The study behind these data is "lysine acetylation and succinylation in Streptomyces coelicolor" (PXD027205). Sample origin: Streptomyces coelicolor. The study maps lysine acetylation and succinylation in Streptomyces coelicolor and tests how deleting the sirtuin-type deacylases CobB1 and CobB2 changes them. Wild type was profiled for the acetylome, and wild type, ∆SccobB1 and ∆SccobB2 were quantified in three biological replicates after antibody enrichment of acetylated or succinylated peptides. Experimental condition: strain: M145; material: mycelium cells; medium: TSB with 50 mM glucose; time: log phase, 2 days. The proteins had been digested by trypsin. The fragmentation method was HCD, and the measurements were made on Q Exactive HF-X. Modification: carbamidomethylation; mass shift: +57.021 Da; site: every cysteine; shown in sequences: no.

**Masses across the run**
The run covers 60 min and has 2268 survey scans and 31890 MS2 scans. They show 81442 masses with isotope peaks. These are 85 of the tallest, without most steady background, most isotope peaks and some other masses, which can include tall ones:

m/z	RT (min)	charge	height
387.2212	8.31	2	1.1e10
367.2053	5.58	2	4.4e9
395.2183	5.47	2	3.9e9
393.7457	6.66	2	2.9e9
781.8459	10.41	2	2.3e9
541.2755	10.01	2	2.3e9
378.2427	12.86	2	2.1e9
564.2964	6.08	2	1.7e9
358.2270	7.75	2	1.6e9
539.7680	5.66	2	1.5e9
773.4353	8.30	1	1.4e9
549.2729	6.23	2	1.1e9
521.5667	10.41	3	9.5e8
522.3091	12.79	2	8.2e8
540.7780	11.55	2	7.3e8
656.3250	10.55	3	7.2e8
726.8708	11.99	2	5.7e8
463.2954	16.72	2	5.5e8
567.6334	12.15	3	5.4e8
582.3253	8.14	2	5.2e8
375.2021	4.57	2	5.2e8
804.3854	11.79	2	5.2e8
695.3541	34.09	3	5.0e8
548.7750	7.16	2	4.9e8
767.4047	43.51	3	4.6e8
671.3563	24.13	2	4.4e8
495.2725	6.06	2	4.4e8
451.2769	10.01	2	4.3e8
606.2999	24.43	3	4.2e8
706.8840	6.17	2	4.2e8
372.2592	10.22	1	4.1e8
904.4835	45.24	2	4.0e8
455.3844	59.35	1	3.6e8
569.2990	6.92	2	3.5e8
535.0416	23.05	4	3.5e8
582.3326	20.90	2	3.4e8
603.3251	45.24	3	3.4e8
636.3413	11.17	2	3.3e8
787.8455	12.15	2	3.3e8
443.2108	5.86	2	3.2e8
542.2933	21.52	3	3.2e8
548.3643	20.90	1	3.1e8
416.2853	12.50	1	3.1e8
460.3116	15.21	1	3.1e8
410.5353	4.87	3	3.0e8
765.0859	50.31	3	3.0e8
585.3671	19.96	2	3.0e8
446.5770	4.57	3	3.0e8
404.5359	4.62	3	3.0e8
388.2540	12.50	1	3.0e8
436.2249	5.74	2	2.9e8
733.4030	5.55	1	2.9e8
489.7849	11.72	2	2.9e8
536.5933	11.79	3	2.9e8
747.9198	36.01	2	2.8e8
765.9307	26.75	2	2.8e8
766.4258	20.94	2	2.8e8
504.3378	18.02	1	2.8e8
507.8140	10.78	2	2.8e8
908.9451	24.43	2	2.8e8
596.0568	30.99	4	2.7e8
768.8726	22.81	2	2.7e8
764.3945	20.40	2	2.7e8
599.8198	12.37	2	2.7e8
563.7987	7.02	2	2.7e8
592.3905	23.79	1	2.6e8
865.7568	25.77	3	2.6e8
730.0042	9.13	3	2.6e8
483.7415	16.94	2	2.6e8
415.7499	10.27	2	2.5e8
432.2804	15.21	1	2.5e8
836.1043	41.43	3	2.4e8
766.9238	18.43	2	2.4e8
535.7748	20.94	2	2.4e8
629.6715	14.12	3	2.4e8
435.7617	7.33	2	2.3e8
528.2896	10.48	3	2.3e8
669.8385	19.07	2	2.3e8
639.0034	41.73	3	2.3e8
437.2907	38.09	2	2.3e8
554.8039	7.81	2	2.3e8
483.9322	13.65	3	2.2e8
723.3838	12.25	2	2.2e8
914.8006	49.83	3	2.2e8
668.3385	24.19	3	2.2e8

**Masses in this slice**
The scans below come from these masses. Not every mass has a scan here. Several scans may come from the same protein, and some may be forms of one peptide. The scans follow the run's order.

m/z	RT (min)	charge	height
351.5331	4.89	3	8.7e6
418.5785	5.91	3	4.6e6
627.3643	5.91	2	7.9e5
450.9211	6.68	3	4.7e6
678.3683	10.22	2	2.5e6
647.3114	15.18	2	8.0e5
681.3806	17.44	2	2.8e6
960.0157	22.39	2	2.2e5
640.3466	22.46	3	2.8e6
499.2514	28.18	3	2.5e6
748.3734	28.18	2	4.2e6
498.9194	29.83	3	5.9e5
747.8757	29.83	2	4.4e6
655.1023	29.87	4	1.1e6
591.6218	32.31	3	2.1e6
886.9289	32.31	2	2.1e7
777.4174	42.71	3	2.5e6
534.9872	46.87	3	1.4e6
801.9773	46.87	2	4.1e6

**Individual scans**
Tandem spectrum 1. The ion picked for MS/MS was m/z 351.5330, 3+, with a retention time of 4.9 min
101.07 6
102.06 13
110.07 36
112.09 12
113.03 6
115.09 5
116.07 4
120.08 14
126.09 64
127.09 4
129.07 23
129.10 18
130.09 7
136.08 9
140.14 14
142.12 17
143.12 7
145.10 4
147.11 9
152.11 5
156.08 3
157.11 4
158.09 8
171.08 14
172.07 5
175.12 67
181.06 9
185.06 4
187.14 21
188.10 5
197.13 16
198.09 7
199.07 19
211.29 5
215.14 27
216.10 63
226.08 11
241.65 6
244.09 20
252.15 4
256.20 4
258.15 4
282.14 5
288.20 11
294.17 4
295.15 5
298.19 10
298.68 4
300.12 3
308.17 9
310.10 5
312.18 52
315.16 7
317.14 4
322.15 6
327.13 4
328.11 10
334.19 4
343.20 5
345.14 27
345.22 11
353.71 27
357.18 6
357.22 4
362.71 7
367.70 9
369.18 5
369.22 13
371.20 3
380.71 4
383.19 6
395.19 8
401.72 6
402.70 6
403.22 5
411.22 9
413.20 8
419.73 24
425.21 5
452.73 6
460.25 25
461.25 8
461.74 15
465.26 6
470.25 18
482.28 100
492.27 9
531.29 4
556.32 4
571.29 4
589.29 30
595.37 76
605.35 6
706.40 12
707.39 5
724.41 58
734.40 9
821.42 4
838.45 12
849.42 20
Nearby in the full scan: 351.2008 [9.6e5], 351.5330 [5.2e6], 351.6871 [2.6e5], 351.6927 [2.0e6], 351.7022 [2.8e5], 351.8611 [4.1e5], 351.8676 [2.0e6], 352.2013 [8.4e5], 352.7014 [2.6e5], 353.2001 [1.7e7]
Call: ITNEIK[+42.0106]HR
P(correct): 0.99
Close rivals: none
Protein: CTP synthase (pyrG, Q9S224)
Identified fragments:
102.06 immonium E
110.07 immonium H
112.09 immonium R-NH3
126.09 immonium K(ac)-NH3
143.12 immonium K(ac)
157.11 y1-H2O
158.09 y1-NH3
175.12 y1
187.14 a2
188.10 TN-CO internal
197.13 b2-H2O
198.09 TN-H2O internal
215.14 b2
216.10 TN internal
226.08 NE-H2O internal
241.65 y3++
244.09 NE internal
294.17 y2-H2O
295.15 y2-NH3
298.19 y4++
308.17 K[+42.0106]H internal
312.18 y2
327.13 TNE-H2O internal
345.14 TNE internal
353.71 y5-H2O++
357.18 NEI internal
362.71 y5++
411.22 y6-NH3++
419.73 y6++
461.25 y7-H2O++
461.74 y7-NH3++
465.26 y3-NH3
470.25 y7++
482.28 y3
595.37 y4
706.40 y5-H2O
707.39 y5-NH3
724.41 y5
838.45 y6

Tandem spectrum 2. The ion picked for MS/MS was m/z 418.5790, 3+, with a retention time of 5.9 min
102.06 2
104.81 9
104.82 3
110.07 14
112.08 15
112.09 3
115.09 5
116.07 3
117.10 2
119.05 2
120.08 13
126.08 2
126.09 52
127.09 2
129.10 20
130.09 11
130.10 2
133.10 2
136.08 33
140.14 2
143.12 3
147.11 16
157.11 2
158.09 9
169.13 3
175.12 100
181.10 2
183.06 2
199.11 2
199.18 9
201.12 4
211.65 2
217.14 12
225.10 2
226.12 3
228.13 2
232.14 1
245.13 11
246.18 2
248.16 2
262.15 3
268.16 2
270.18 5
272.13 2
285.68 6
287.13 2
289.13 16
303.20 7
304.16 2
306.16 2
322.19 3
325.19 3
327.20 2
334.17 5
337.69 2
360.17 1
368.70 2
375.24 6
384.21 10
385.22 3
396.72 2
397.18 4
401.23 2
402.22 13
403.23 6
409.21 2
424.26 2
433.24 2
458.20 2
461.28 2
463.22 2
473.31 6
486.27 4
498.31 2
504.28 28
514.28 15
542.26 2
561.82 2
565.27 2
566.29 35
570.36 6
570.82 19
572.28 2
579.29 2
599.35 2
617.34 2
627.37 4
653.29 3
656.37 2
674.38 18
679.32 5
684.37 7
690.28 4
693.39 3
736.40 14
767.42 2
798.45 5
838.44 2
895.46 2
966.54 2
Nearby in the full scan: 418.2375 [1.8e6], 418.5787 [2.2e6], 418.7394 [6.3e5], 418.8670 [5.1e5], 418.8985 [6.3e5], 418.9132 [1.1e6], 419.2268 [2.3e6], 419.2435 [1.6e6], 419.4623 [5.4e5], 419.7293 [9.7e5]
Call: LIRDEGPK[+42.0106]GVK
P(correct): 0.99
Close rivals: none
Protein: Nucleotide-binding protein SCO4614 (SCO4614, Q9F2U7)
Identified fragments:
102.06 immonium E
112.09 immonium R-NH3
126.09 immonium K(ac)-NH3
129.10 y1-H2O
130.09 y1-NH3
143.12 immonium K(ac)
147.11 y1
199.18 a2
246.18 y2
285.68 y5++
303.20 y3
334.17 b6-NH3++
473.31 y4
498.31 b4
514.28 y9++
561.82 y10-H2O++
570.36 y5
570.82 y10++
627.37 p++
656.37 a6
684.37 b6

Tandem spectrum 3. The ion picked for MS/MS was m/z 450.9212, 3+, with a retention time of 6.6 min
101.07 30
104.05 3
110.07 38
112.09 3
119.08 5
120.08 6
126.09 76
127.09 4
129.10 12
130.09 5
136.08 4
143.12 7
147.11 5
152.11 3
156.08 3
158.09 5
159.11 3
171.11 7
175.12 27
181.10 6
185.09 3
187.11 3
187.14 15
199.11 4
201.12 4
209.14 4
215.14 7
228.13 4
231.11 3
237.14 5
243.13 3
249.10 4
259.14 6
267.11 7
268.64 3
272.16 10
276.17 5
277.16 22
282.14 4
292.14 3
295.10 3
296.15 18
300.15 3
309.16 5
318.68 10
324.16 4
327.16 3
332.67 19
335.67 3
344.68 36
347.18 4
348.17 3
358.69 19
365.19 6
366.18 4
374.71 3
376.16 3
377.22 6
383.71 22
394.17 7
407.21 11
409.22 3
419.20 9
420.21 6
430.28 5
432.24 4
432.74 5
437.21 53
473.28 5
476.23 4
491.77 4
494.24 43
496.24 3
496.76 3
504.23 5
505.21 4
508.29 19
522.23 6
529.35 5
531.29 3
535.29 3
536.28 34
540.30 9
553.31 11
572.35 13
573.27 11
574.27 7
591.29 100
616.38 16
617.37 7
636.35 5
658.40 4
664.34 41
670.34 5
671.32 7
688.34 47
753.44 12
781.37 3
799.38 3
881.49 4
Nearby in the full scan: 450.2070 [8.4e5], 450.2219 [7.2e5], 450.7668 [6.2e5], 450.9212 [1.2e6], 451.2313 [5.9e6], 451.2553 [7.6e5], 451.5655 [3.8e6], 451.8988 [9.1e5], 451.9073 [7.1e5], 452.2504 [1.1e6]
Call: TK[+42.0106]PTQHSVAALR
P(correct): 0.90
Close rivals: none
Protein: CTP synthase (pyrG, Q9S224)
Identified fragments:
101.07 immonium Q
110.07 immonium H
112.09 immonium R-NH3
126.09 immonium K(ac)-NH3
143.12 immonium K(ac)
158.09 y1-NH3
175.12 y1
272.16 b2
377.22 y7++
430.28 y4
432.24 y8-H2O++
432.74 y8-NH3++
491.77 y9++
496.76 b9++
529.35 y5
531.29 y10-H2O++
540.30 y10++
616.38 y6
753.44 y7
881.49 y8

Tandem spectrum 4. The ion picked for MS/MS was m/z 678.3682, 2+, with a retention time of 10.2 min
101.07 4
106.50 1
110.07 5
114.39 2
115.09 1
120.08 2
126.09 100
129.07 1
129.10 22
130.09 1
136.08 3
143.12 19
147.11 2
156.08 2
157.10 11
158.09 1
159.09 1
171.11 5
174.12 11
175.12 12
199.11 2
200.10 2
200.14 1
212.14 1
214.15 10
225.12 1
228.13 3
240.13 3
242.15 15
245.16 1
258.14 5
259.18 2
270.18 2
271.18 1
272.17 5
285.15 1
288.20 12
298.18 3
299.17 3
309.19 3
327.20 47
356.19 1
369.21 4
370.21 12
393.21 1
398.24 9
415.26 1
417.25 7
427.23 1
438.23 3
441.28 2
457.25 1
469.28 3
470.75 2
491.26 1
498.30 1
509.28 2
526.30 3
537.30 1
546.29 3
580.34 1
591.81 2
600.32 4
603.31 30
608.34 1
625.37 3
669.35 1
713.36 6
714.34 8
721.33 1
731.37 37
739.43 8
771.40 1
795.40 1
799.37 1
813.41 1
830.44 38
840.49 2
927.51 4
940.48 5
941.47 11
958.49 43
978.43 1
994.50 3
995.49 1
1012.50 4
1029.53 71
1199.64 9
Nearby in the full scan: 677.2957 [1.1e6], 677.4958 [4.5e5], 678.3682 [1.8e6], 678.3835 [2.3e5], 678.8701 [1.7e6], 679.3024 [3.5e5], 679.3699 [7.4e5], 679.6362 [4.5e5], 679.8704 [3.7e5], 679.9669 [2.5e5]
Call: GVK[+42.0106]AQVQGEELR
P(correct): 0.99
Close rivals: none
Protein: Nucleotide-binding protein SCO4614 (SCO4614, Q9F2U7)
Identified fragments:
101.07 immonium Q
126.09 immonium K(ac)-NH3
129.10 a2
143.12 immonium K(ac)
157.10 b2
158.09 y1-NH3
175.12 y1
200.10 AQ internal
200.14 QV-CO internal
214.15 K[+42.0106]A-CO internal
228.13 QV internal
242.15 K[+42.0106]A internal
270.18 VK[+42.0106] internal
271.18 y2-NH3
285.15 VQG internal
288.20 y2
299.17 AQV internal
309.19 b3-H2O
327.20 b3
356.19 QVQ internal
370.21 K[+42.0106]AQ internal
398.24 b4
417.25 y3
427.23 AQVQ internal
469.28 VK[+42.0106]AQ internal
470.75 y8-H2O++
498.30 a5
509.28 b5-NH3
526.30 b5
546.29 y4
591.81 y10-NH3++
600.32 y10++
603.31 y5
608.34 b6-NH3
625.37 b6
713.36 y6-H2O
714.34 y6-NH3
731.37 y6
813.41 y7-NH3
830.44 y7
940.48 y8-H2O
941.47 y8-NH3
958.49 y8
1012.50 y9-NH3
1029.53 y9
1199.64 y10

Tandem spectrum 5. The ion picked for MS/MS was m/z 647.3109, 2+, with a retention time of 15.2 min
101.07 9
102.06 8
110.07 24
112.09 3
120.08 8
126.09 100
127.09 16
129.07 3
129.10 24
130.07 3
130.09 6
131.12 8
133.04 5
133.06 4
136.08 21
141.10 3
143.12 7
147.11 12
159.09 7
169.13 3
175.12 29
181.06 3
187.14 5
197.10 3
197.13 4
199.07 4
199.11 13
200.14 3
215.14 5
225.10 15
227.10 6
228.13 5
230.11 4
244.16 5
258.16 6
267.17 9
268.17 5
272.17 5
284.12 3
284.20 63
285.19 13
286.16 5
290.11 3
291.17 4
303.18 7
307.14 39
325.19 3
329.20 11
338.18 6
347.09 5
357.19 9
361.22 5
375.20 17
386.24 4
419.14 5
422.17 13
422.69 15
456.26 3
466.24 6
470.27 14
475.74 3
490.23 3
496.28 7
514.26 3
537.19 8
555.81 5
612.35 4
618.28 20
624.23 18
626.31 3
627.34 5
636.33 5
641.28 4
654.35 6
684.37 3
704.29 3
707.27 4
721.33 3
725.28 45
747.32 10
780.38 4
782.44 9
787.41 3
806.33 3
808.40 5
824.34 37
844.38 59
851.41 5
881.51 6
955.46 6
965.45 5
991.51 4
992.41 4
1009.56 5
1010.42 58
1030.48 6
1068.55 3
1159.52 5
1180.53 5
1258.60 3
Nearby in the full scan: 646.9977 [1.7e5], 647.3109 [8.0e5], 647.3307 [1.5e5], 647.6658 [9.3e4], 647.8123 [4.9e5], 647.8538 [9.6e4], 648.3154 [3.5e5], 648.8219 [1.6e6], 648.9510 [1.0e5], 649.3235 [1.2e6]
Call: IK[+42.0106]WVTSDDCK
P(correct): 0.99
Close rivals: none
Protein: CTP synthase (pyrG, Q9S224)
Identified fragments:
126.09 immonium K(ac)-NH3
129.10 y1-H2O
130.09 y1-NH3
133.04 immonium C(cam)
143.12 immonium K(ac)
147.11 y1
159.09 immonium W
267.17 b2-NH3
284.20 b2
290.11 y2-NH3
307.14 y2
419.14 TSDD internal
422.17 y3
456.26 K[+42.0106]WV internal
470.27 b3
537.19 y4
624.23 y5
707.27 y6-H2O
725.28 y6
806.33 y7-H2O
824.34 y7
992.41 y8-H2O
1010.42 y8
1180.53 y9

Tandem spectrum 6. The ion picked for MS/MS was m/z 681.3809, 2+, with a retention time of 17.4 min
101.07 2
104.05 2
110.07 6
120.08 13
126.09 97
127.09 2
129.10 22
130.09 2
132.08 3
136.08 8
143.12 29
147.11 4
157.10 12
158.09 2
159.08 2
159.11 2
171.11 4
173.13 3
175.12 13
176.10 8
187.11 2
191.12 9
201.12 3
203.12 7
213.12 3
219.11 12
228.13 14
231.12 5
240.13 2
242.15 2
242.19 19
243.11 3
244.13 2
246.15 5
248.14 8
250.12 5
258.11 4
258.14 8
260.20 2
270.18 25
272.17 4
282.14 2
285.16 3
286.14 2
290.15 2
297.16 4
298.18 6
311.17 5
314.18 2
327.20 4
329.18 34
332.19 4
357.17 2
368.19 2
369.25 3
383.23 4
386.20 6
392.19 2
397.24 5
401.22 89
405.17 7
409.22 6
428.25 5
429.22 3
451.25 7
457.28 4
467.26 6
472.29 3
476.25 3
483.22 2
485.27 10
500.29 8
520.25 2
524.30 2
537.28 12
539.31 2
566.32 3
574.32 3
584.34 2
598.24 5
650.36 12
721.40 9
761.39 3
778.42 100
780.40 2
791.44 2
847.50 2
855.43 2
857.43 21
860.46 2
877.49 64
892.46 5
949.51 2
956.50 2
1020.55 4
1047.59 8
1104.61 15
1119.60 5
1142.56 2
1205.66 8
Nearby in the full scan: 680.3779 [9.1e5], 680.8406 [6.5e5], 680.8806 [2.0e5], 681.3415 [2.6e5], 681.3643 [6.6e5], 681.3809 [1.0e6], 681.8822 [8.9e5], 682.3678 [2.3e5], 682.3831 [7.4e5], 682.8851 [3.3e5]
Call: GVTGK[+42.0106]VGAIQYAR
P(correct): 0.99
Close rivals: none
Protein: CTP synthase (pyrG, Q9S224)
Identified fragments:
101.07 immonium Q
126.09 immonium K(ac)-NH3
129.10 a2
136.08 immonium Y
143.12 immonium K(ac)
157.10 b2
158.09 y1-NH3
175.12 y1
228.13 VGA internal
240.13 b3-H2O
242.15 GAI internal
246.15 y2
258.14 b3
297.16 b4-H2O
311.17 TGK[+42.0106]-H2O internal
327.20 GK[+42.0106]V internal
329.18 TGK[+42.0106] internal
392.19 y3-NH3
409.22 y3
428.25 VTGK[+42.0106] internal
457.28 a5
467.26 b5-H2O
476.25 AIQY internal
485.27 b5
520.25 y4-NH3
524.30 y9++
537.28 y4
566.32 b6-H2O
584.34 b6
650.36 y5
721.40 y6
761.39 y7-NH3
778.42 y7
860.46 y8-NH3
877.49 y8
1047.59 y9
1104.61 y10
1205.66 y11

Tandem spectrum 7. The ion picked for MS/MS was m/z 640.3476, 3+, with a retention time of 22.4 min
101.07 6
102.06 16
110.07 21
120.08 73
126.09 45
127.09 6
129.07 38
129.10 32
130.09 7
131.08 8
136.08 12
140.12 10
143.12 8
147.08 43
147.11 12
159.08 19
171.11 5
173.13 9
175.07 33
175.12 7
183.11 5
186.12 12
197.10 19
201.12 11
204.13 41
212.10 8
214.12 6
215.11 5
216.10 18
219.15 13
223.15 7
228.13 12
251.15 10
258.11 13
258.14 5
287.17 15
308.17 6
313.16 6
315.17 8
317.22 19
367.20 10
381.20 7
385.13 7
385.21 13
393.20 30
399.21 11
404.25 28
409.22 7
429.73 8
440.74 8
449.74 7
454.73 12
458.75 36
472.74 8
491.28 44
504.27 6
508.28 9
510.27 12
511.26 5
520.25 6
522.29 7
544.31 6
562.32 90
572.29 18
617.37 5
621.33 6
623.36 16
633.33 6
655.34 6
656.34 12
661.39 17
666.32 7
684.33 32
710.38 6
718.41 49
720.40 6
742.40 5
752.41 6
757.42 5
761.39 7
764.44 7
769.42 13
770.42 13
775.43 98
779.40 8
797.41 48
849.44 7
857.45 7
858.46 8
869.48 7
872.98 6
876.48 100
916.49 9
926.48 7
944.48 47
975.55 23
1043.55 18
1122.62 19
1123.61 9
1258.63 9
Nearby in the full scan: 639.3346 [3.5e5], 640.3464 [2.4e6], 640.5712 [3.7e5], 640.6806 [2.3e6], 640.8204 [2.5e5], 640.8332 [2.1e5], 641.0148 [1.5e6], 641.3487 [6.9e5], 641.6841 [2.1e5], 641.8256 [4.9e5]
Call: SSTTK[+42.0106]HIFVTGGVASSLGK
P(correct): 0.99
Close rivals: none
Protein: CTP synthase (pyrG, Q9S224)
Identified fragments:
110.07 immonium H
120.08 immonium F
126.09 immonium K(ac)-NH3
129.10 y1-H2O
130.09 y1-NH3
131.08 TG-CO internal
143.12 immonium K(ac)
147.08 a2
147.11 y1
159.08 TG internal
171.11 VA internal
173.13 VT-CO internal
175.07 b2
183.11 VT-H2O internal
186.12 y2-H2O
201.12 VT internal
204.13 y2
214.12 GGV internal
216.10 TGG internal
223.15 HI-CO internal
228.13 GVA internal
251.15 HI internal
258.11 b3-H2O
308.17 K[+42.0106]H internal
315.17 VTGG internal
317.22 y3
399.21 b7++
404.25 y4
409.22 TK[+42.0106]H internal
429.73 y10-H2O++
472.74 b8++
491.28 y5
544.31 y6-H2O
562.32 y6
661.39 y7
666.32 b6-H2O
684.33 b6
718.41 y8
757.42 y9-H2O
769.42 a7
775.43 y9
779.40 b7-H2O
797.41 b7
849.44 b17-H2O++
872.98 y17++
876.48 y10
916.49 a8
926.48 b8-H2O
944.48 b8
975.55 y11
1043.55 b9
1122.62 y12
1258.63 b12

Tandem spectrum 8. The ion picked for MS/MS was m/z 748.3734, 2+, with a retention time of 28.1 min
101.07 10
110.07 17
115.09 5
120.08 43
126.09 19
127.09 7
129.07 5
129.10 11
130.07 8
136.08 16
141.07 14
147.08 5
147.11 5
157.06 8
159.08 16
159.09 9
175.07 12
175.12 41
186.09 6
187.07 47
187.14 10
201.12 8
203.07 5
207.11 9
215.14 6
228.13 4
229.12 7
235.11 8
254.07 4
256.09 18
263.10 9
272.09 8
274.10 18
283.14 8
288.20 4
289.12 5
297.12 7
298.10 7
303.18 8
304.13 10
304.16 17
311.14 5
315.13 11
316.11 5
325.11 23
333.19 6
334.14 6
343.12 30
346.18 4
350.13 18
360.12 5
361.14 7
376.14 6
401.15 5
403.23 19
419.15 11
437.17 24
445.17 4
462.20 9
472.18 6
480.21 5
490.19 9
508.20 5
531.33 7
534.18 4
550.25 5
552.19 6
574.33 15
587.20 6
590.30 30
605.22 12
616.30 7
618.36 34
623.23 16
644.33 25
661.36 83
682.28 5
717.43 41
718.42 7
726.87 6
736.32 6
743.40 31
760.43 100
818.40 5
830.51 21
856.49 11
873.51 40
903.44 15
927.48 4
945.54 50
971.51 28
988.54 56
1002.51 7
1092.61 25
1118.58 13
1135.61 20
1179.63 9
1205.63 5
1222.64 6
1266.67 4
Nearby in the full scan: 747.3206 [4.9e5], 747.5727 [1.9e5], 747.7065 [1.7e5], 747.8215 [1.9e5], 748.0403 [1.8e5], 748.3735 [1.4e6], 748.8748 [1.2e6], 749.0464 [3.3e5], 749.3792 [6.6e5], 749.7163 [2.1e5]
Call: ADSSFDIVSK[+43.0058]VER
P(correct): 0.90
Close rivals: none
Protein: Nucleotide-binding protein SCO4614 (SCO4614, Q9F2U7)
Identified fragments:
120.08 immonium F
147.08 SS-CO internal
157.06 SS-H2O internal
159.08 a2
175.07 SS internal
175.12 y1
187.07 b2
201.12 DI-CO internal
203.07 DS internal
207.11 SF-CO internal
229.12 DI internal
235.11 SF internal
256.09 b3-H2O
263.10 FD internal
274.10 b3
304.16 y2
343.12 b4-H2O
350.13 SFD internal
361.14 b4
403.23 y3
437.17 DSSF internal
480.21 a5
490.19 b5-H2O
508.20 b5
574.33 y4
605.22 b6-H2O
623.23 b6
644.33 y5-NH3
661.36 y5
736.32 b7
743.40 y6-NH3
760.43 y6
856.49 y7-NH3
873.51 y7
971.51 y8-NH3
988.54 y8
1118.58 y9-NH3
1135.61 y9
1222.64 y10

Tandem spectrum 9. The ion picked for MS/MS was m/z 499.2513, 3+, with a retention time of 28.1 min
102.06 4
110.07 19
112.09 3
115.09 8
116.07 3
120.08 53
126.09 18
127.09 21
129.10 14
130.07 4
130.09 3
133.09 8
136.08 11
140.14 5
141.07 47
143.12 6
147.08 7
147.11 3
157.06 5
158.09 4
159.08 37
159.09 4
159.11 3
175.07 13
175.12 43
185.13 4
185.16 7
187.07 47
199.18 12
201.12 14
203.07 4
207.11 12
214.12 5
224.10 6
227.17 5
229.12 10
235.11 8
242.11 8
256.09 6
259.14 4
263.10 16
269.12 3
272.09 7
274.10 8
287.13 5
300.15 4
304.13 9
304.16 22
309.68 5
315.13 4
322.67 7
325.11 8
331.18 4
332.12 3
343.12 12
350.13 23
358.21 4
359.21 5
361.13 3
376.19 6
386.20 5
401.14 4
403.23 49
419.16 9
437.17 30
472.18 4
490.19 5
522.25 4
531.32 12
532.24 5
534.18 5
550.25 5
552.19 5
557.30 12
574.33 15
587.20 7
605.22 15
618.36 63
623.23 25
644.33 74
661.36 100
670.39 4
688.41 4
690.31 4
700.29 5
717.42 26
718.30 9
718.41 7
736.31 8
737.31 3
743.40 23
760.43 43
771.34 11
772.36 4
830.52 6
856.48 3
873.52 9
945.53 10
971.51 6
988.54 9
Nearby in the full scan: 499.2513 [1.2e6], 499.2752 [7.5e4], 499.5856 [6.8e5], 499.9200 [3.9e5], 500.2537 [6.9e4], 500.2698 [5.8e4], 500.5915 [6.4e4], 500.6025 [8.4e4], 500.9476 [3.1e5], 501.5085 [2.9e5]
Same neutral mass as scan 8, in a different charge state and at about the same time. Recurring here: scan 8's y1, y2, y3, y4, y5, y6, y7 and y8.
Call: ADSSFDIVSK[+43.0058]VER
P(correct): 0.90
Close rivals: none
Protein: Nucleotide-binding protein SCO4614 (SCO4614, Q9F2U7)
Identified fragments:
102.06 immonium E
112.09 immonium R-NH3
120.08 immonium F
147.08 SS-CO internal
157.06 SS-H2O internal
158.09 y1-NH3
159.08 a2
175.07 SS internal
175.12 y1
187.07 b2
201.12 DI-CO internal
203.07 DS internal
207.11 SF-CO internal
229.12 DI internal
235.11 SF internal
256.09 b3-H2O
259.14 SK[+43.0058] internal
263.10 FD internal
274.10 b3
287.13 y2-NH3
304.16 y2
322.67 y5-NH3++
331.18 y5++
332.12 SFD-H2O internal
343.12 b4-H2O
350.13 SFD internal
358.21 VSK[+43.0058] internal
361.13 b4
376.19 FDI internal
386.20 y3-NH3
403.23 y3
437.17 DSSF internal
490.19 b5-H2O
557.30 y4-NH3
574.33 y4
605.22 b6-H2O
623.23 b6
644.33 y5-NH3
661.36 y5
718.30 b7-H2O
736.31 b7
743.40 y6-NH3
760.43 y6
856.48 y7-NH3
873.52 y7
971.51 y8-NH3
988.54 y8

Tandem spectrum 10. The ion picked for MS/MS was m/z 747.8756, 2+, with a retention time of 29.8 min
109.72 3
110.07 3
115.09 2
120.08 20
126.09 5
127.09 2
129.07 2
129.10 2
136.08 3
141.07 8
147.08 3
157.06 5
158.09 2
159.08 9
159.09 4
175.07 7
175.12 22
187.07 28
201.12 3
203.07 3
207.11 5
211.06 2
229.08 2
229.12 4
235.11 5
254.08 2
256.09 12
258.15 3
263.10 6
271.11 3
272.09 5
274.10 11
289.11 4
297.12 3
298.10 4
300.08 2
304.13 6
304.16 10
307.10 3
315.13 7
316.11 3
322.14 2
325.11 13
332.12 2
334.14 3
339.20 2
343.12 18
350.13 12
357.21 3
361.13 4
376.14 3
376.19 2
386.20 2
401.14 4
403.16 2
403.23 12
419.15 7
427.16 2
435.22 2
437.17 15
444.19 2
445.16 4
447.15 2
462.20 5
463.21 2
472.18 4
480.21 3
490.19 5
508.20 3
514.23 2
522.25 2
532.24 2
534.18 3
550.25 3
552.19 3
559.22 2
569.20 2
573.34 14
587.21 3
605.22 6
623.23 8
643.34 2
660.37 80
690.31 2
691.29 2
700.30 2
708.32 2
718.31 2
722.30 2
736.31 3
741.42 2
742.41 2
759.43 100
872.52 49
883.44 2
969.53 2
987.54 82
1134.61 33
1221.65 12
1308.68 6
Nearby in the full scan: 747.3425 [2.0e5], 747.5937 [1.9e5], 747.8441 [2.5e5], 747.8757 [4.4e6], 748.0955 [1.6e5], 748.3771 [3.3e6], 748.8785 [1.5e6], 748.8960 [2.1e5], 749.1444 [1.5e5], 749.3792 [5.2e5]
Against scan 9, this peptide measures about 1.00 Da lighter. The peaks in common include scan 9's b2, b3, b4, b6, b7, y1, y2 and y3. Moved by the same mass: scan 9's y4 to 573.34, y5 to 660.37, y6 to 759.43, y7 to 872.52, y8 to 987.54.
Call: ADSSFDIVSK[+42.0106]VER
P(correct): 0.99
Close rivals: none
Protein: Nucleotide-binding protein SCO4614 (SCO4614, Q9F2U7)
Identified fragments:
120.08 immonium F
126.09 immonium K(ac)-NH3
147.08 SS-CO internal
157.06 SS-H2O internal
158.09 y1-NH3
159.08 a2
175.07 SS internal
175.12 y1
187.07 b2
201.12 DI-CO internal
203.07 DS internal
207.11 SF-CO internal
229.12 DI internal
235.11 SF internal
256.09 b3-H2O
263.10 FD internal
274.10 b3
304.13 SSF-H2O internal
304.16 y2
322.14 SSF internal
332.12 SFD-H2O internal
339.20 VSK[+42.0106]-H2O internal
343.12 b4-H2O
350.13 SFD internal
357.21 VSK[+42.0106] internal
361.13 b4
376.19 FDI internal
386.20 y3-NH3
403.23 y3
437.17 DSSF internal
480.21 a5
490.19 b5-H2O
508.20 b5
573.34 y4
605.22 b6-H2O
623.23 b6
643.34 y5-NH3
660.37 y5
708.32 a7
718.31 b7-H2O
736.31 b7
741.42 y6-H2O
759.43 y6
872.52 y7
969.53 y8-H2O
987.54 y8
1134.61 y9
1221.65 y10
1308.68 y11

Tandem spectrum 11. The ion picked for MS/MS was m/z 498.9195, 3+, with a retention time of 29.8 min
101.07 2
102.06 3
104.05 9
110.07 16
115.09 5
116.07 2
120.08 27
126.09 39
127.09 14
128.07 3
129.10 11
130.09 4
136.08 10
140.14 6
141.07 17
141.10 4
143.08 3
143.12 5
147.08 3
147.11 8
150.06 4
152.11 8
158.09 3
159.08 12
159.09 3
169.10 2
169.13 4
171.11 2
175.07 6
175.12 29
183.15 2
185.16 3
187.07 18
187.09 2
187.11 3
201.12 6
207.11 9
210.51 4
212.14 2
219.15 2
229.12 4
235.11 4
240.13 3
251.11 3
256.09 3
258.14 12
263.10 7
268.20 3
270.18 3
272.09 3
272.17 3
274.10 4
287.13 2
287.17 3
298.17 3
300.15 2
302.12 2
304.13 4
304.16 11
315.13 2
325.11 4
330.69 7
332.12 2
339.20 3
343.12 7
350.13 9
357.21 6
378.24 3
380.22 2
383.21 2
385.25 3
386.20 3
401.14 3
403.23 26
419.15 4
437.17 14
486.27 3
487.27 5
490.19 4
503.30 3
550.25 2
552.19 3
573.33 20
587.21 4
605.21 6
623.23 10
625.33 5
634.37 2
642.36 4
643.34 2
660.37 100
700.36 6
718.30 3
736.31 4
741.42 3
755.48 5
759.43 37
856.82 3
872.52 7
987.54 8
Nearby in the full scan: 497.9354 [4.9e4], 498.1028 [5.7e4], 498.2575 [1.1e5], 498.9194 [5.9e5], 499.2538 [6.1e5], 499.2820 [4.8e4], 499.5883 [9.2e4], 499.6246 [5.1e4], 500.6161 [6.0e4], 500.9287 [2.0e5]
The same neutral mass as scan 10, in a different charge state and at about the same time. Recurring here: scan 10's y1, y2, y3, y4, y5, y6, y7 and y8.
Call: ADSSFDIVSK[+42.0106]VER
P(correct): 0.99
Close rivals: none
Protein: Nucleotide-binding protein SCO4614 (SCO4614, Q9F2U7)
Identified fragments:
102.06 immonium E
120.08 immonium F
126.09 immonium K(ac)-NH3
143.12 immonium K(ac)
147.08 SS-CO internal
158.09 y1-NH3
159.08 a2
169.10 VS-H2O internal
175.07 SS internal
175.12 y1
187.07 b2
187.11 VS internal
201.12 DI-CO internal
207.11 SF-CO internal
229.12 DI internal
235.11 SF internal
240.13 SK[+42.0106]-H2O internal
256.09 b3-H2O
258.14 SK[+42.0106] internal
263.10 FD internal
270.18 K[+42.0106]V internal
274.10 b3
287.13 y2-NH3
287.17 y4++
304.16 y2
330.69 y5++
332.12 SFD-H2O internal
339.20 VSK[+42.0106]-H2O internal
343.12 b4-H2O
350.13 SFD internal
357.21 VSK[+42.0106] internal
380.22 y6++
386.20 y3-NH3
403.23 y3
437.17 DSSF internal
490.19 b5-H2O
573.33 y4
605.21 b6-H2O
623.23 b6
642.36 y5-H2O
643.34 y5-NH3
660.37 y5
718.30 b7-H2O
736.31 b7
741.42 y6-H2O
759.43 y6
872.52 y7
987.54 y8

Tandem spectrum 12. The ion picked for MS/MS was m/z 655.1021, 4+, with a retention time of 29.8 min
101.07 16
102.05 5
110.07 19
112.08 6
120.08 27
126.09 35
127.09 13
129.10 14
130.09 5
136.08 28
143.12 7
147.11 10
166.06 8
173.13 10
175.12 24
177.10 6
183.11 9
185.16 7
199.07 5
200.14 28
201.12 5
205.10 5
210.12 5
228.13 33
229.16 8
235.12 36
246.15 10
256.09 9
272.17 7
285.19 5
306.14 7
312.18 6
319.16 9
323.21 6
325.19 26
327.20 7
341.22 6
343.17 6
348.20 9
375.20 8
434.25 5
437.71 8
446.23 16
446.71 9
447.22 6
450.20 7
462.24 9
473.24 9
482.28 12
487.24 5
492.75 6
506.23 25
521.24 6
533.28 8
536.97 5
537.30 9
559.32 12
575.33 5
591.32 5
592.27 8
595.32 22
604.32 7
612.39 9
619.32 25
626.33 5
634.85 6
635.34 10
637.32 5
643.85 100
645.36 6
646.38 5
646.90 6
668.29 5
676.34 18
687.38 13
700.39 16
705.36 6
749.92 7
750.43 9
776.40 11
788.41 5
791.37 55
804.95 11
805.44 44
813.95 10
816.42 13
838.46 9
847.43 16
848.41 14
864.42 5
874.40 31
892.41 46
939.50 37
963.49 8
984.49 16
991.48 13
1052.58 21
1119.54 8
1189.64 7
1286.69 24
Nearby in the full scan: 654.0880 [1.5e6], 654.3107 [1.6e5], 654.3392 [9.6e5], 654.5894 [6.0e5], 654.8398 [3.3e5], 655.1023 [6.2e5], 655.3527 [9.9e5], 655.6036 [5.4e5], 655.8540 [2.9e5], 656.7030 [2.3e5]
Relative to scan 1, this peptide measures about 1564.80 Da heavier. Recurring here: scan 1's y1, y2, y3 and y6.
Call: RGEYLGDTVQVIPHITNEIK[+42.0106]HR
P(correct): 0.99
Close rivals: none
Protein: CTP synthase (pyrG, Q9S224)
Identified fragments:
101.07 immonium Q
102.05 immonium E
110.07 immonium H
126.09 immonium K(ac)-NH3
136.08 immonium Y
143.12 immonium K(ac)
173.13 TV-CO internal
175.12 y1
183.11 TV-H2O internal
200.14 VQ-CO internal
201.12 TV internal
228.13 VQ internal
235.12 PH internal
312.18 y2
327.20 VQV internal
341.22 QVI internal
343.17 b3
348.20 IPH internal
437.71 b8-H2O++
446.71 b8++
482.28 y3
487.24 b9-H2O++
506.23 b4
591.32 a5
595.32 y9++
619.32 b5
634.85 y10-H2O++
635.34 y10-NH3++
643.85 y10++
676.34 b6
700.39 y11++
749.92 y12++
750.43 y12++ isotope
791.37 b7
804.95 y13-H2O++
805.44 y13-NH3++
813.95 y13++
838.46 y6
864.42 a8
874.40 b8-H2O
892.41 b8
939.50 y7
963.49 a9
991.48 b9
1052.58 y8
1119.54 b10
1189.64 y9
1286.69 y10

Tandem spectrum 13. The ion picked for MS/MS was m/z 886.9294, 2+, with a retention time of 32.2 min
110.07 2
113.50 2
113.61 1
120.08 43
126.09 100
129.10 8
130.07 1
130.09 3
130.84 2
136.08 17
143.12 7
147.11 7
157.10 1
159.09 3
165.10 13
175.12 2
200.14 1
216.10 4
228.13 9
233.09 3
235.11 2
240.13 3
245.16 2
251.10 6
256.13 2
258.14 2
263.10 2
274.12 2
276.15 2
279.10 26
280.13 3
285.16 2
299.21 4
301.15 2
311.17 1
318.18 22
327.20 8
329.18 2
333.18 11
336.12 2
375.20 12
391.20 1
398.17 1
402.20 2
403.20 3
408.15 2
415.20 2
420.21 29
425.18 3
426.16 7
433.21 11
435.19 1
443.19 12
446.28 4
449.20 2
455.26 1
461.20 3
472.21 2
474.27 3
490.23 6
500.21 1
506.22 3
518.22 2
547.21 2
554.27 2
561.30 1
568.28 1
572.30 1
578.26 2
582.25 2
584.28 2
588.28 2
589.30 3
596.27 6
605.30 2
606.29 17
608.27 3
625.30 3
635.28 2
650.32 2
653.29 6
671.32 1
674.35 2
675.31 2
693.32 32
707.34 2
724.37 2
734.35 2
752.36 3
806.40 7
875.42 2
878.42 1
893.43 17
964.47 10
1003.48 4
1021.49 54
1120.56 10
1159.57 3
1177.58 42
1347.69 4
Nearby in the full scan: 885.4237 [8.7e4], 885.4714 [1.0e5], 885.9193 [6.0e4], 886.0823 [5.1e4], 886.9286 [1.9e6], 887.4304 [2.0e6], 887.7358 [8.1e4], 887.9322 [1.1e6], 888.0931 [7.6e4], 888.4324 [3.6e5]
Call: YDFK[+42.0106]GVGASISWSGEK
P(correct): 0.99
Close rivals: none
Protein: Nucleotide-binding protein SCO4614 (SCO4614, Q9F2U7)
Identified fragments:
120.08 immonium F
126.09 immonium K(ac)-NH3
129.10 y1-H2O
130.09 y1-NH3
136.08 immonium Y
143.12 immonium K(ac)
147.11 y1
157.10 GV internal
159.09 immonium W
200.14 K[+42.0106]G-CO internal
216.10 GAS internal
228.13 K[+42.0106]G internal
235.11 DF-CO internal
251.10 a2
258.14 y2-H2O
263.10 DF internal
274.12 SW internal
276.15 y2
279.10 b2
285.16 GVGA internal
318.18 FK[+42.0106] internal
327.20 K[+42.0106]GV internal
329.18 GASI internal
333.18 y3
375.20 FK[+42.0106]G internal
398.17 a3
402.20 y4-H2O
408.15 b3-H2O
420.21 y4
426.16 b3
433.21 DFK[+42.0106] internal
490.23 DFK[+42.0106]G internal
568.28 a4
578.26 b4-H2O
588.28 y5-H2O
589.30 y12++
596.27 b4
606.29 y5
625.30 a5
635.28 b5-H2O
653.29 b5
674.35 y13++
675.31 y6-H2O
693.32 y6
724.37 a6
734.35 b6-H2O
752.36 b6
806.40 y7
875.42 y8-H2O
878.42 p-NH3++
893.43 y8
964.47 y9
1003.48 y10-H2O
1021.49 y10
1120.56 y11
1159.57 y12-H2O
1177.58 y12
1347.69 y13

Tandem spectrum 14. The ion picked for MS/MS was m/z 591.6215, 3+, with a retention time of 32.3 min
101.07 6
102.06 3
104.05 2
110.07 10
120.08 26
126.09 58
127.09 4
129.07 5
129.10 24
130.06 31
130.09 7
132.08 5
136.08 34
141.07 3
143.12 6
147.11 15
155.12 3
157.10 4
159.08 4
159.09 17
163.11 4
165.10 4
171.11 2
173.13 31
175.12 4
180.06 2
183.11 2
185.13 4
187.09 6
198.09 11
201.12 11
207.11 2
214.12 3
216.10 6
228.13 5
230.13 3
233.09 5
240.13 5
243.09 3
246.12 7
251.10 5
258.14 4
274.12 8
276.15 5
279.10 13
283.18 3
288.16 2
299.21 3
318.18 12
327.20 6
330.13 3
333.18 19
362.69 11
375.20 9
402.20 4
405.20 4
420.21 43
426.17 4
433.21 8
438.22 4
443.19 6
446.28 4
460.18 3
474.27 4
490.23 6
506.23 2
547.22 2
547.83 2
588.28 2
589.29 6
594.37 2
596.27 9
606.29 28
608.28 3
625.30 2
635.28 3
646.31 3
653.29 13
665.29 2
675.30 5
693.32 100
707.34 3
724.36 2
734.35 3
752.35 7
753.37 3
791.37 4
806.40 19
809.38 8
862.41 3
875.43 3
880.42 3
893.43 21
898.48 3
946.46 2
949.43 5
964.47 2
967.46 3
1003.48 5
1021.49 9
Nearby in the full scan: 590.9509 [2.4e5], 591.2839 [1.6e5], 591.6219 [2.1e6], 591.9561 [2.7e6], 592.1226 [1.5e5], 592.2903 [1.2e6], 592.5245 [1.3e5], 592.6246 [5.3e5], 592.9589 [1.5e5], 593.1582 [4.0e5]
Same neutral mass as scan 13, in a different charge state and at about the same time. Shared peaks include scan 13's y3, y4, y5, y6, y7, y8, y9 and y10.
Call: YDFK[+42.0106]GVGASISWSGEK
P(correct): 0.99
Close rivals: none
Protein: Nucleotide-binding protein SCO4614 (SCO4614, Q9F2U7)
Identified fragments:
101.07 GA-CO internal
102.06 immonium E
120.08 immonium F
126.09 immonium K(ac)-NH3
129.07 GA internal
129.10 y1-H2O
130.09 y1-NH3
136.08 immonium Y
141.07 AS-H2O internal
143.12 immonium K(ac)
147.11 y1
157.10 GV internal
159.08 AS internal
159.09 immonium W
173.13 SI-CO internal
183.11 SI-H2O internal
198.09 GAS-H2O internal
201.12 SI internal
214.12 GVG internal
216.10 GAS internal
228.13 K[+42.0106]G internal
246.12 SW-CO internal
251.10 a2
258.14 y2-H2O
274.12 SW internal
276.15 y2
279.10 b2
288.16 SIS internal
318.18 FK[+42.0106] internal
327.20 K[+42.0106]GV internal
333.18 y3
375.20 FK[+42.0106]G internal
402.20 y4-H2O
405.20 b7++
420.21 y4
426.17 b3
433.21 DFK[+42.0106] internal
438.22 y8-H2O++
460.18 WSGE internal
474.27 FK[+42.0106]GV internal
490.23 DFK[+42.0106]G internal
588.28 y5-H2O
596.27 b4
606.29 y5
625.30 a5
635.28 b5-H2O
653.29 b5
675.30 y6-H2O
693.32 y6
724.36 a6
734.35 b6-H2O
752.35 b6
791.37 b7-H2O
806.40 y7
809.38 b7
862.41 b8-H2O
875.43 y8-H2O
880.42 b8
893.43 y8
946.46 y9-H2O
964.47 y9
967.46 b9
1003.48 y10-H2O
1021.49 y10

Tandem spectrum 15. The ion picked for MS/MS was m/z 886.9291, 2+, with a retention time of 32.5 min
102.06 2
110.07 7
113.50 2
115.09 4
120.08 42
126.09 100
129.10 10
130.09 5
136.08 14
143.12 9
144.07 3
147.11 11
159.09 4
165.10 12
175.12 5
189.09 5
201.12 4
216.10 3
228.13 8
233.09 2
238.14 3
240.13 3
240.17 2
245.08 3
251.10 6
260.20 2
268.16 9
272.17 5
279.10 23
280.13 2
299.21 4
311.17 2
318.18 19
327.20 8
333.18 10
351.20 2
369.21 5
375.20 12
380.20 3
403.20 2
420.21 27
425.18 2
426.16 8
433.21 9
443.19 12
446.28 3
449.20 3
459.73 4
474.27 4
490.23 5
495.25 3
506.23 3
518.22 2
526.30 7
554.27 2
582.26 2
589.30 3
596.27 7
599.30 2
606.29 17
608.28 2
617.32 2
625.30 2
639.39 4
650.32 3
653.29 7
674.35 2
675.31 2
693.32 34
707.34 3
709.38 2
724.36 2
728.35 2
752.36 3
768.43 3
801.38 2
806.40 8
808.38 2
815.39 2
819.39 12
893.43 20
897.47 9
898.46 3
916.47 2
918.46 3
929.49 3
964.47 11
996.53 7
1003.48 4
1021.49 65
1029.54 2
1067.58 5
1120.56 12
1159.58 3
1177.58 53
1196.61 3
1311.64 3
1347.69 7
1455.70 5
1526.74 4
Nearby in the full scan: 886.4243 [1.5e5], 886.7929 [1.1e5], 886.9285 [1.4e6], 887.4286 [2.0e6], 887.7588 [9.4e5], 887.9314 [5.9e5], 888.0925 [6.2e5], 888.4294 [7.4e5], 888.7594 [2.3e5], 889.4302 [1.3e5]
Same precursor as scan 13 and at about the same time. Shared peaks include scan 13's y8, y9, y10, y11, y12, y12++, y13 and y13++.
Call: YDFK[+42.0106]GVGASISWSGEK
P(correct): 0.99
Close rivals: none
Protein: Nucleotide-binding protein SCO4614 (SCO4614, Q9F2U7)
Identified fragments:
102.06 immonium E
120.08 immonium F
126.09 immonium K(ac)-NH3
129.10 y1-H2O
130.09 y1-NH3
136.08 immonium Y
143.12 immonium K(ac)
147.11 y1
159.09 immonium W
201.12 SI internal
216.10 GAS internal
228.13 K[+42.0106]G internal
251.10 a2
279.10 b2
318.18 FK[+42.0106] internal
327.20 K[+42.0106]GV internal
333.18 y3
375.20 FK[+42.0106]G internal
420.21 y4
426.16 b3
433.21 DFK[+42.0106] internal
490.23 DFK[+42.0106]G internal
589.30 y12++
596.27 b4
606.29 y5
625.30 a5
653.29 b5
674.35 y13++
675.31 y6-H2O
693.32 y6
724.36 a6
752.36 b6
806.40 y7
893.43 y8
964.47 y9
1003.48 y10-H2O
1021.49 y10
1120.56 y11
1159.58 y12-H2O
1177.58 y12
1347.69 y13

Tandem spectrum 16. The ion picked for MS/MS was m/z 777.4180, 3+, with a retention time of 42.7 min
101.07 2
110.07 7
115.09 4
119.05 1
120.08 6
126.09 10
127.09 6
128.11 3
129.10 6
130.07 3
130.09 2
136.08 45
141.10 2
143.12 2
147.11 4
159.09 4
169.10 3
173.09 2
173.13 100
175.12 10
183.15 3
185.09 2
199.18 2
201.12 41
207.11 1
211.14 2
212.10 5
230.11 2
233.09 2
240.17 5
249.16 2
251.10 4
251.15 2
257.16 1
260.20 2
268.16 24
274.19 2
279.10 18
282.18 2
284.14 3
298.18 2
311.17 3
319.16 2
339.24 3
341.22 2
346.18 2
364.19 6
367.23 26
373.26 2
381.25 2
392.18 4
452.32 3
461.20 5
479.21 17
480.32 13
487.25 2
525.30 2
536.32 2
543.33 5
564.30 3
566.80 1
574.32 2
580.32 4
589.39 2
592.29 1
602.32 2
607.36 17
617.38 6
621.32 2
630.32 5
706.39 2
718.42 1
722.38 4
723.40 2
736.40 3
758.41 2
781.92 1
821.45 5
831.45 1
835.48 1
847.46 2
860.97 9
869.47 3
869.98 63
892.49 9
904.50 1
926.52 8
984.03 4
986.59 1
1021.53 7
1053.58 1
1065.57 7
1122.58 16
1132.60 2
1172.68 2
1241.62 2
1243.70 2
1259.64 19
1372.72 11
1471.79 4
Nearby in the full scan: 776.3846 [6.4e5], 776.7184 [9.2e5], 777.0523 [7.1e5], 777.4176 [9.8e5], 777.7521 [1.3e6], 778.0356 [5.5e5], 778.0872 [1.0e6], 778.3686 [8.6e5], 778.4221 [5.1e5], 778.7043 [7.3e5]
Call: SIYDIPK[+42.0106]VIHTEGLDAYVVR
P(correct): 0.99
Close rivals: none
Protein: CTP synthase (pyrG, Q9S224)
Identified fragments:
110.07 immonium H
126.09 immonium K(ac)-NH3
136.08 immonium Y
143.12 immonium K(ac)
173.13 a2
175.12 y1
183.15 IP-CO internal
201.12 b2
211.14 IP internal
240.17 PK[+42.0106]-CO internal
251.10 YD-CO internal
251.15 IH internal
257.16 y2-NH3
268.16 PK[+42.0106] internal
274.19 y2
279.10 YD internal
346.18 b3-H2O
364.19 b3
367.23 PK[+42.0106]V internal
373.26 y3
381.25 IPK[+42.0106] internal
392.18 IYD internal
461.20 b4-H2O
479.21 b4
480.32 IPK[+42.0106]V internal
536.32 y4
564.30 a5
592.29 b5
607.36 y5
617.38 PK[+42.0106]VIH internal
621.32 y11-H2O++
630.32 y11++
718.42 PK[+42.0106]VIHT internal
722.38 y6
736.40 y13++
821.45 y14++
860.97 y15-H2O++
869.98 y15++
892.49 y8
926.52 y16++
984.03 y17++
1021.53 y9
1065.57 y18++
1122.58 y10
1241.62 y11-H2O
1259.64 y11
1372.72 y12
1471.79 y13

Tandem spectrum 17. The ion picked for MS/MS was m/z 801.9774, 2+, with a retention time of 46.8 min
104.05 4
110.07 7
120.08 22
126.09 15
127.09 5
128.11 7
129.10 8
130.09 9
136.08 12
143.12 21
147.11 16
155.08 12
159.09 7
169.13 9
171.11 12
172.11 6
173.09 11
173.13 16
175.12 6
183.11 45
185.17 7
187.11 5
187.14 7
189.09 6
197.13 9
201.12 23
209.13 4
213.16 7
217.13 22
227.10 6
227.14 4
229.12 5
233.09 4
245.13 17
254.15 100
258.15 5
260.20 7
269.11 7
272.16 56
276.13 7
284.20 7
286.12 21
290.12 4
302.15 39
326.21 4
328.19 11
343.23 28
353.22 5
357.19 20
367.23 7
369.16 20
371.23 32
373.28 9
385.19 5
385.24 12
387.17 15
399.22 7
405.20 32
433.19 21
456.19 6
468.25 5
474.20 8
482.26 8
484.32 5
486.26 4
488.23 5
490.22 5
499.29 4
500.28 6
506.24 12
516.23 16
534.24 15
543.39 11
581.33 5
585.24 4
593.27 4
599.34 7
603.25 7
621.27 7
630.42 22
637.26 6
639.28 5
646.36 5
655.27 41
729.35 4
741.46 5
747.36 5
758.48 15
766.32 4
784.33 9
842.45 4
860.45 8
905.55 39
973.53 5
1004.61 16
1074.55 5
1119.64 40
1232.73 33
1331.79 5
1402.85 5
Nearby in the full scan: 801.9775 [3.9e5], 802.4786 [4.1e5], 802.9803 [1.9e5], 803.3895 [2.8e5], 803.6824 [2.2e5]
Call: VTAVLDVFQSK[+42.0106]LIK
P(correct): 0.99
Close rivals: none
Protein: Nucleotide-binding protein SCO4614 (SCO4614, Q9F2U7)
Identified fragments:
120.08 immonium F
126.09 immonium K(ac)-NH3
129.10 y1-H2O
130.09 y1-NH3
143.12 immonium K(ac)
147.11 y1
155.08 TA-H2O internal
171.11 AV internal
173.09 TA internal
173.13 a2
183.11 b2-H2O
185.17 VL-CO internal
201.12 b2
213.16 VL internal
229.12 LD internal
254.15 b3-H2O
260.20 y2
272.16 b3
276.13 FQ internal
284.20 K[+42.0106]L internal
328.19 VLD internal
343.23 a4
353.22 b4-H2O
371.23 b4
373.28 y3
385.24 TAVL internal
399.22 AVLD internal
484.32 b5
499.29 QSK[+42.0106]L internal
543.39 y4
581.33 b6-H2O
599.34 b6
630.42 y5
741.46 y6-NH3
758.48 y6
905.55 y7
973.53 b9
1004.61 y8
1119.64 y9
1232.73 y10
1331.79 y11

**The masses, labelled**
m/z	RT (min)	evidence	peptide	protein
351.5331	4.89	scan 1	ITNEIK[+42.0106]HR	pyrG
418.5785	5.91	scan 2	LIRDEGPK[+42.0106]GVK	SCO4614
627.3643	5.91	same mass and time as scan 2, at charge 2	LIRDEGPK[+42.0106]GVK	SCO4614
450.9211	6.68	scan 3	TK[+42.0106]PTQHSVAALR	pyrG
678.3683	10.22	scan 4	GVK[+42.0106]AQVQGEELR	SCO4614
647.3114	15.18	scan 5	IK[+42.0106]WVTSDDCK	pyrG
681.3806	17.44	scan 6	GVTGK[+42.0106]VGAIQYAR	pyrG
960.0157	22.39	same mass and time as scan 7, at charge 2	SSTTK[+42.0106]HIFVTGGVASSLGK	pyrG
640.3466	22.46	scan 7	SSTTK[+42.0106]HIFVTGGVASSLGK	pyrG
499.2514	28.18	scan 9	ADSSFDIVSK[+43.0058]VER	SCO4614
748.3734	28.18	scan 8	ADSSFDIVSK[+43.0058]VER	SCO4614
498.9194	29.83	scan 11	ADSSFDIVSK[+42.0106]VER	SCO4614
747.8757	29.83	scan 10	ADSSFDIVSK[+42.0106]VER	SCO4614
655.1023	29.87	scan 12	RGEYLGDTVQVIPHITNEIK[+42.0106]HR	pyrG
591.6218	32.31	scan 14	YDFK[+42.0106]GVGASISWSGEK	SCO4614
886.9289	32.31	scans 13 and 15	YDFK[+42.0106]GVGASISWSGEK	SCO4614
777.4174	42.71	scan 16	SIYDIPK[+42.0106]VIHTEGLDAYVVR	pyrG
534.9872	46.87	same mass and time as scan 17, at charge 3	VTAVLDVFQSK[+42.0106]LIK	SCO4614
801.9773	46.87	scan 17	VTAVLDVFQSK[+42.0106]LIK	SCO4614

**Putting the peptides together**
- Scans 1, 3, 5, 6, 7, 12 and 16: 7 peptides of CTP synthase (pyrG, Q9S224). These scans cover residues 5-23, 110-131, 194-205, 249-268, 331-340 and 365-377 of its 549 residues.
- Scans 2, 4, 8, 9, 10, 11, 13, 14, 15 and 17: 5 peptides of Nucleotide-binding protein SCO4614 (SCO4614, Q9F2U7). These scans cover residues 2-14, 32-47, 58-71 and 112-131 of its 162 residues.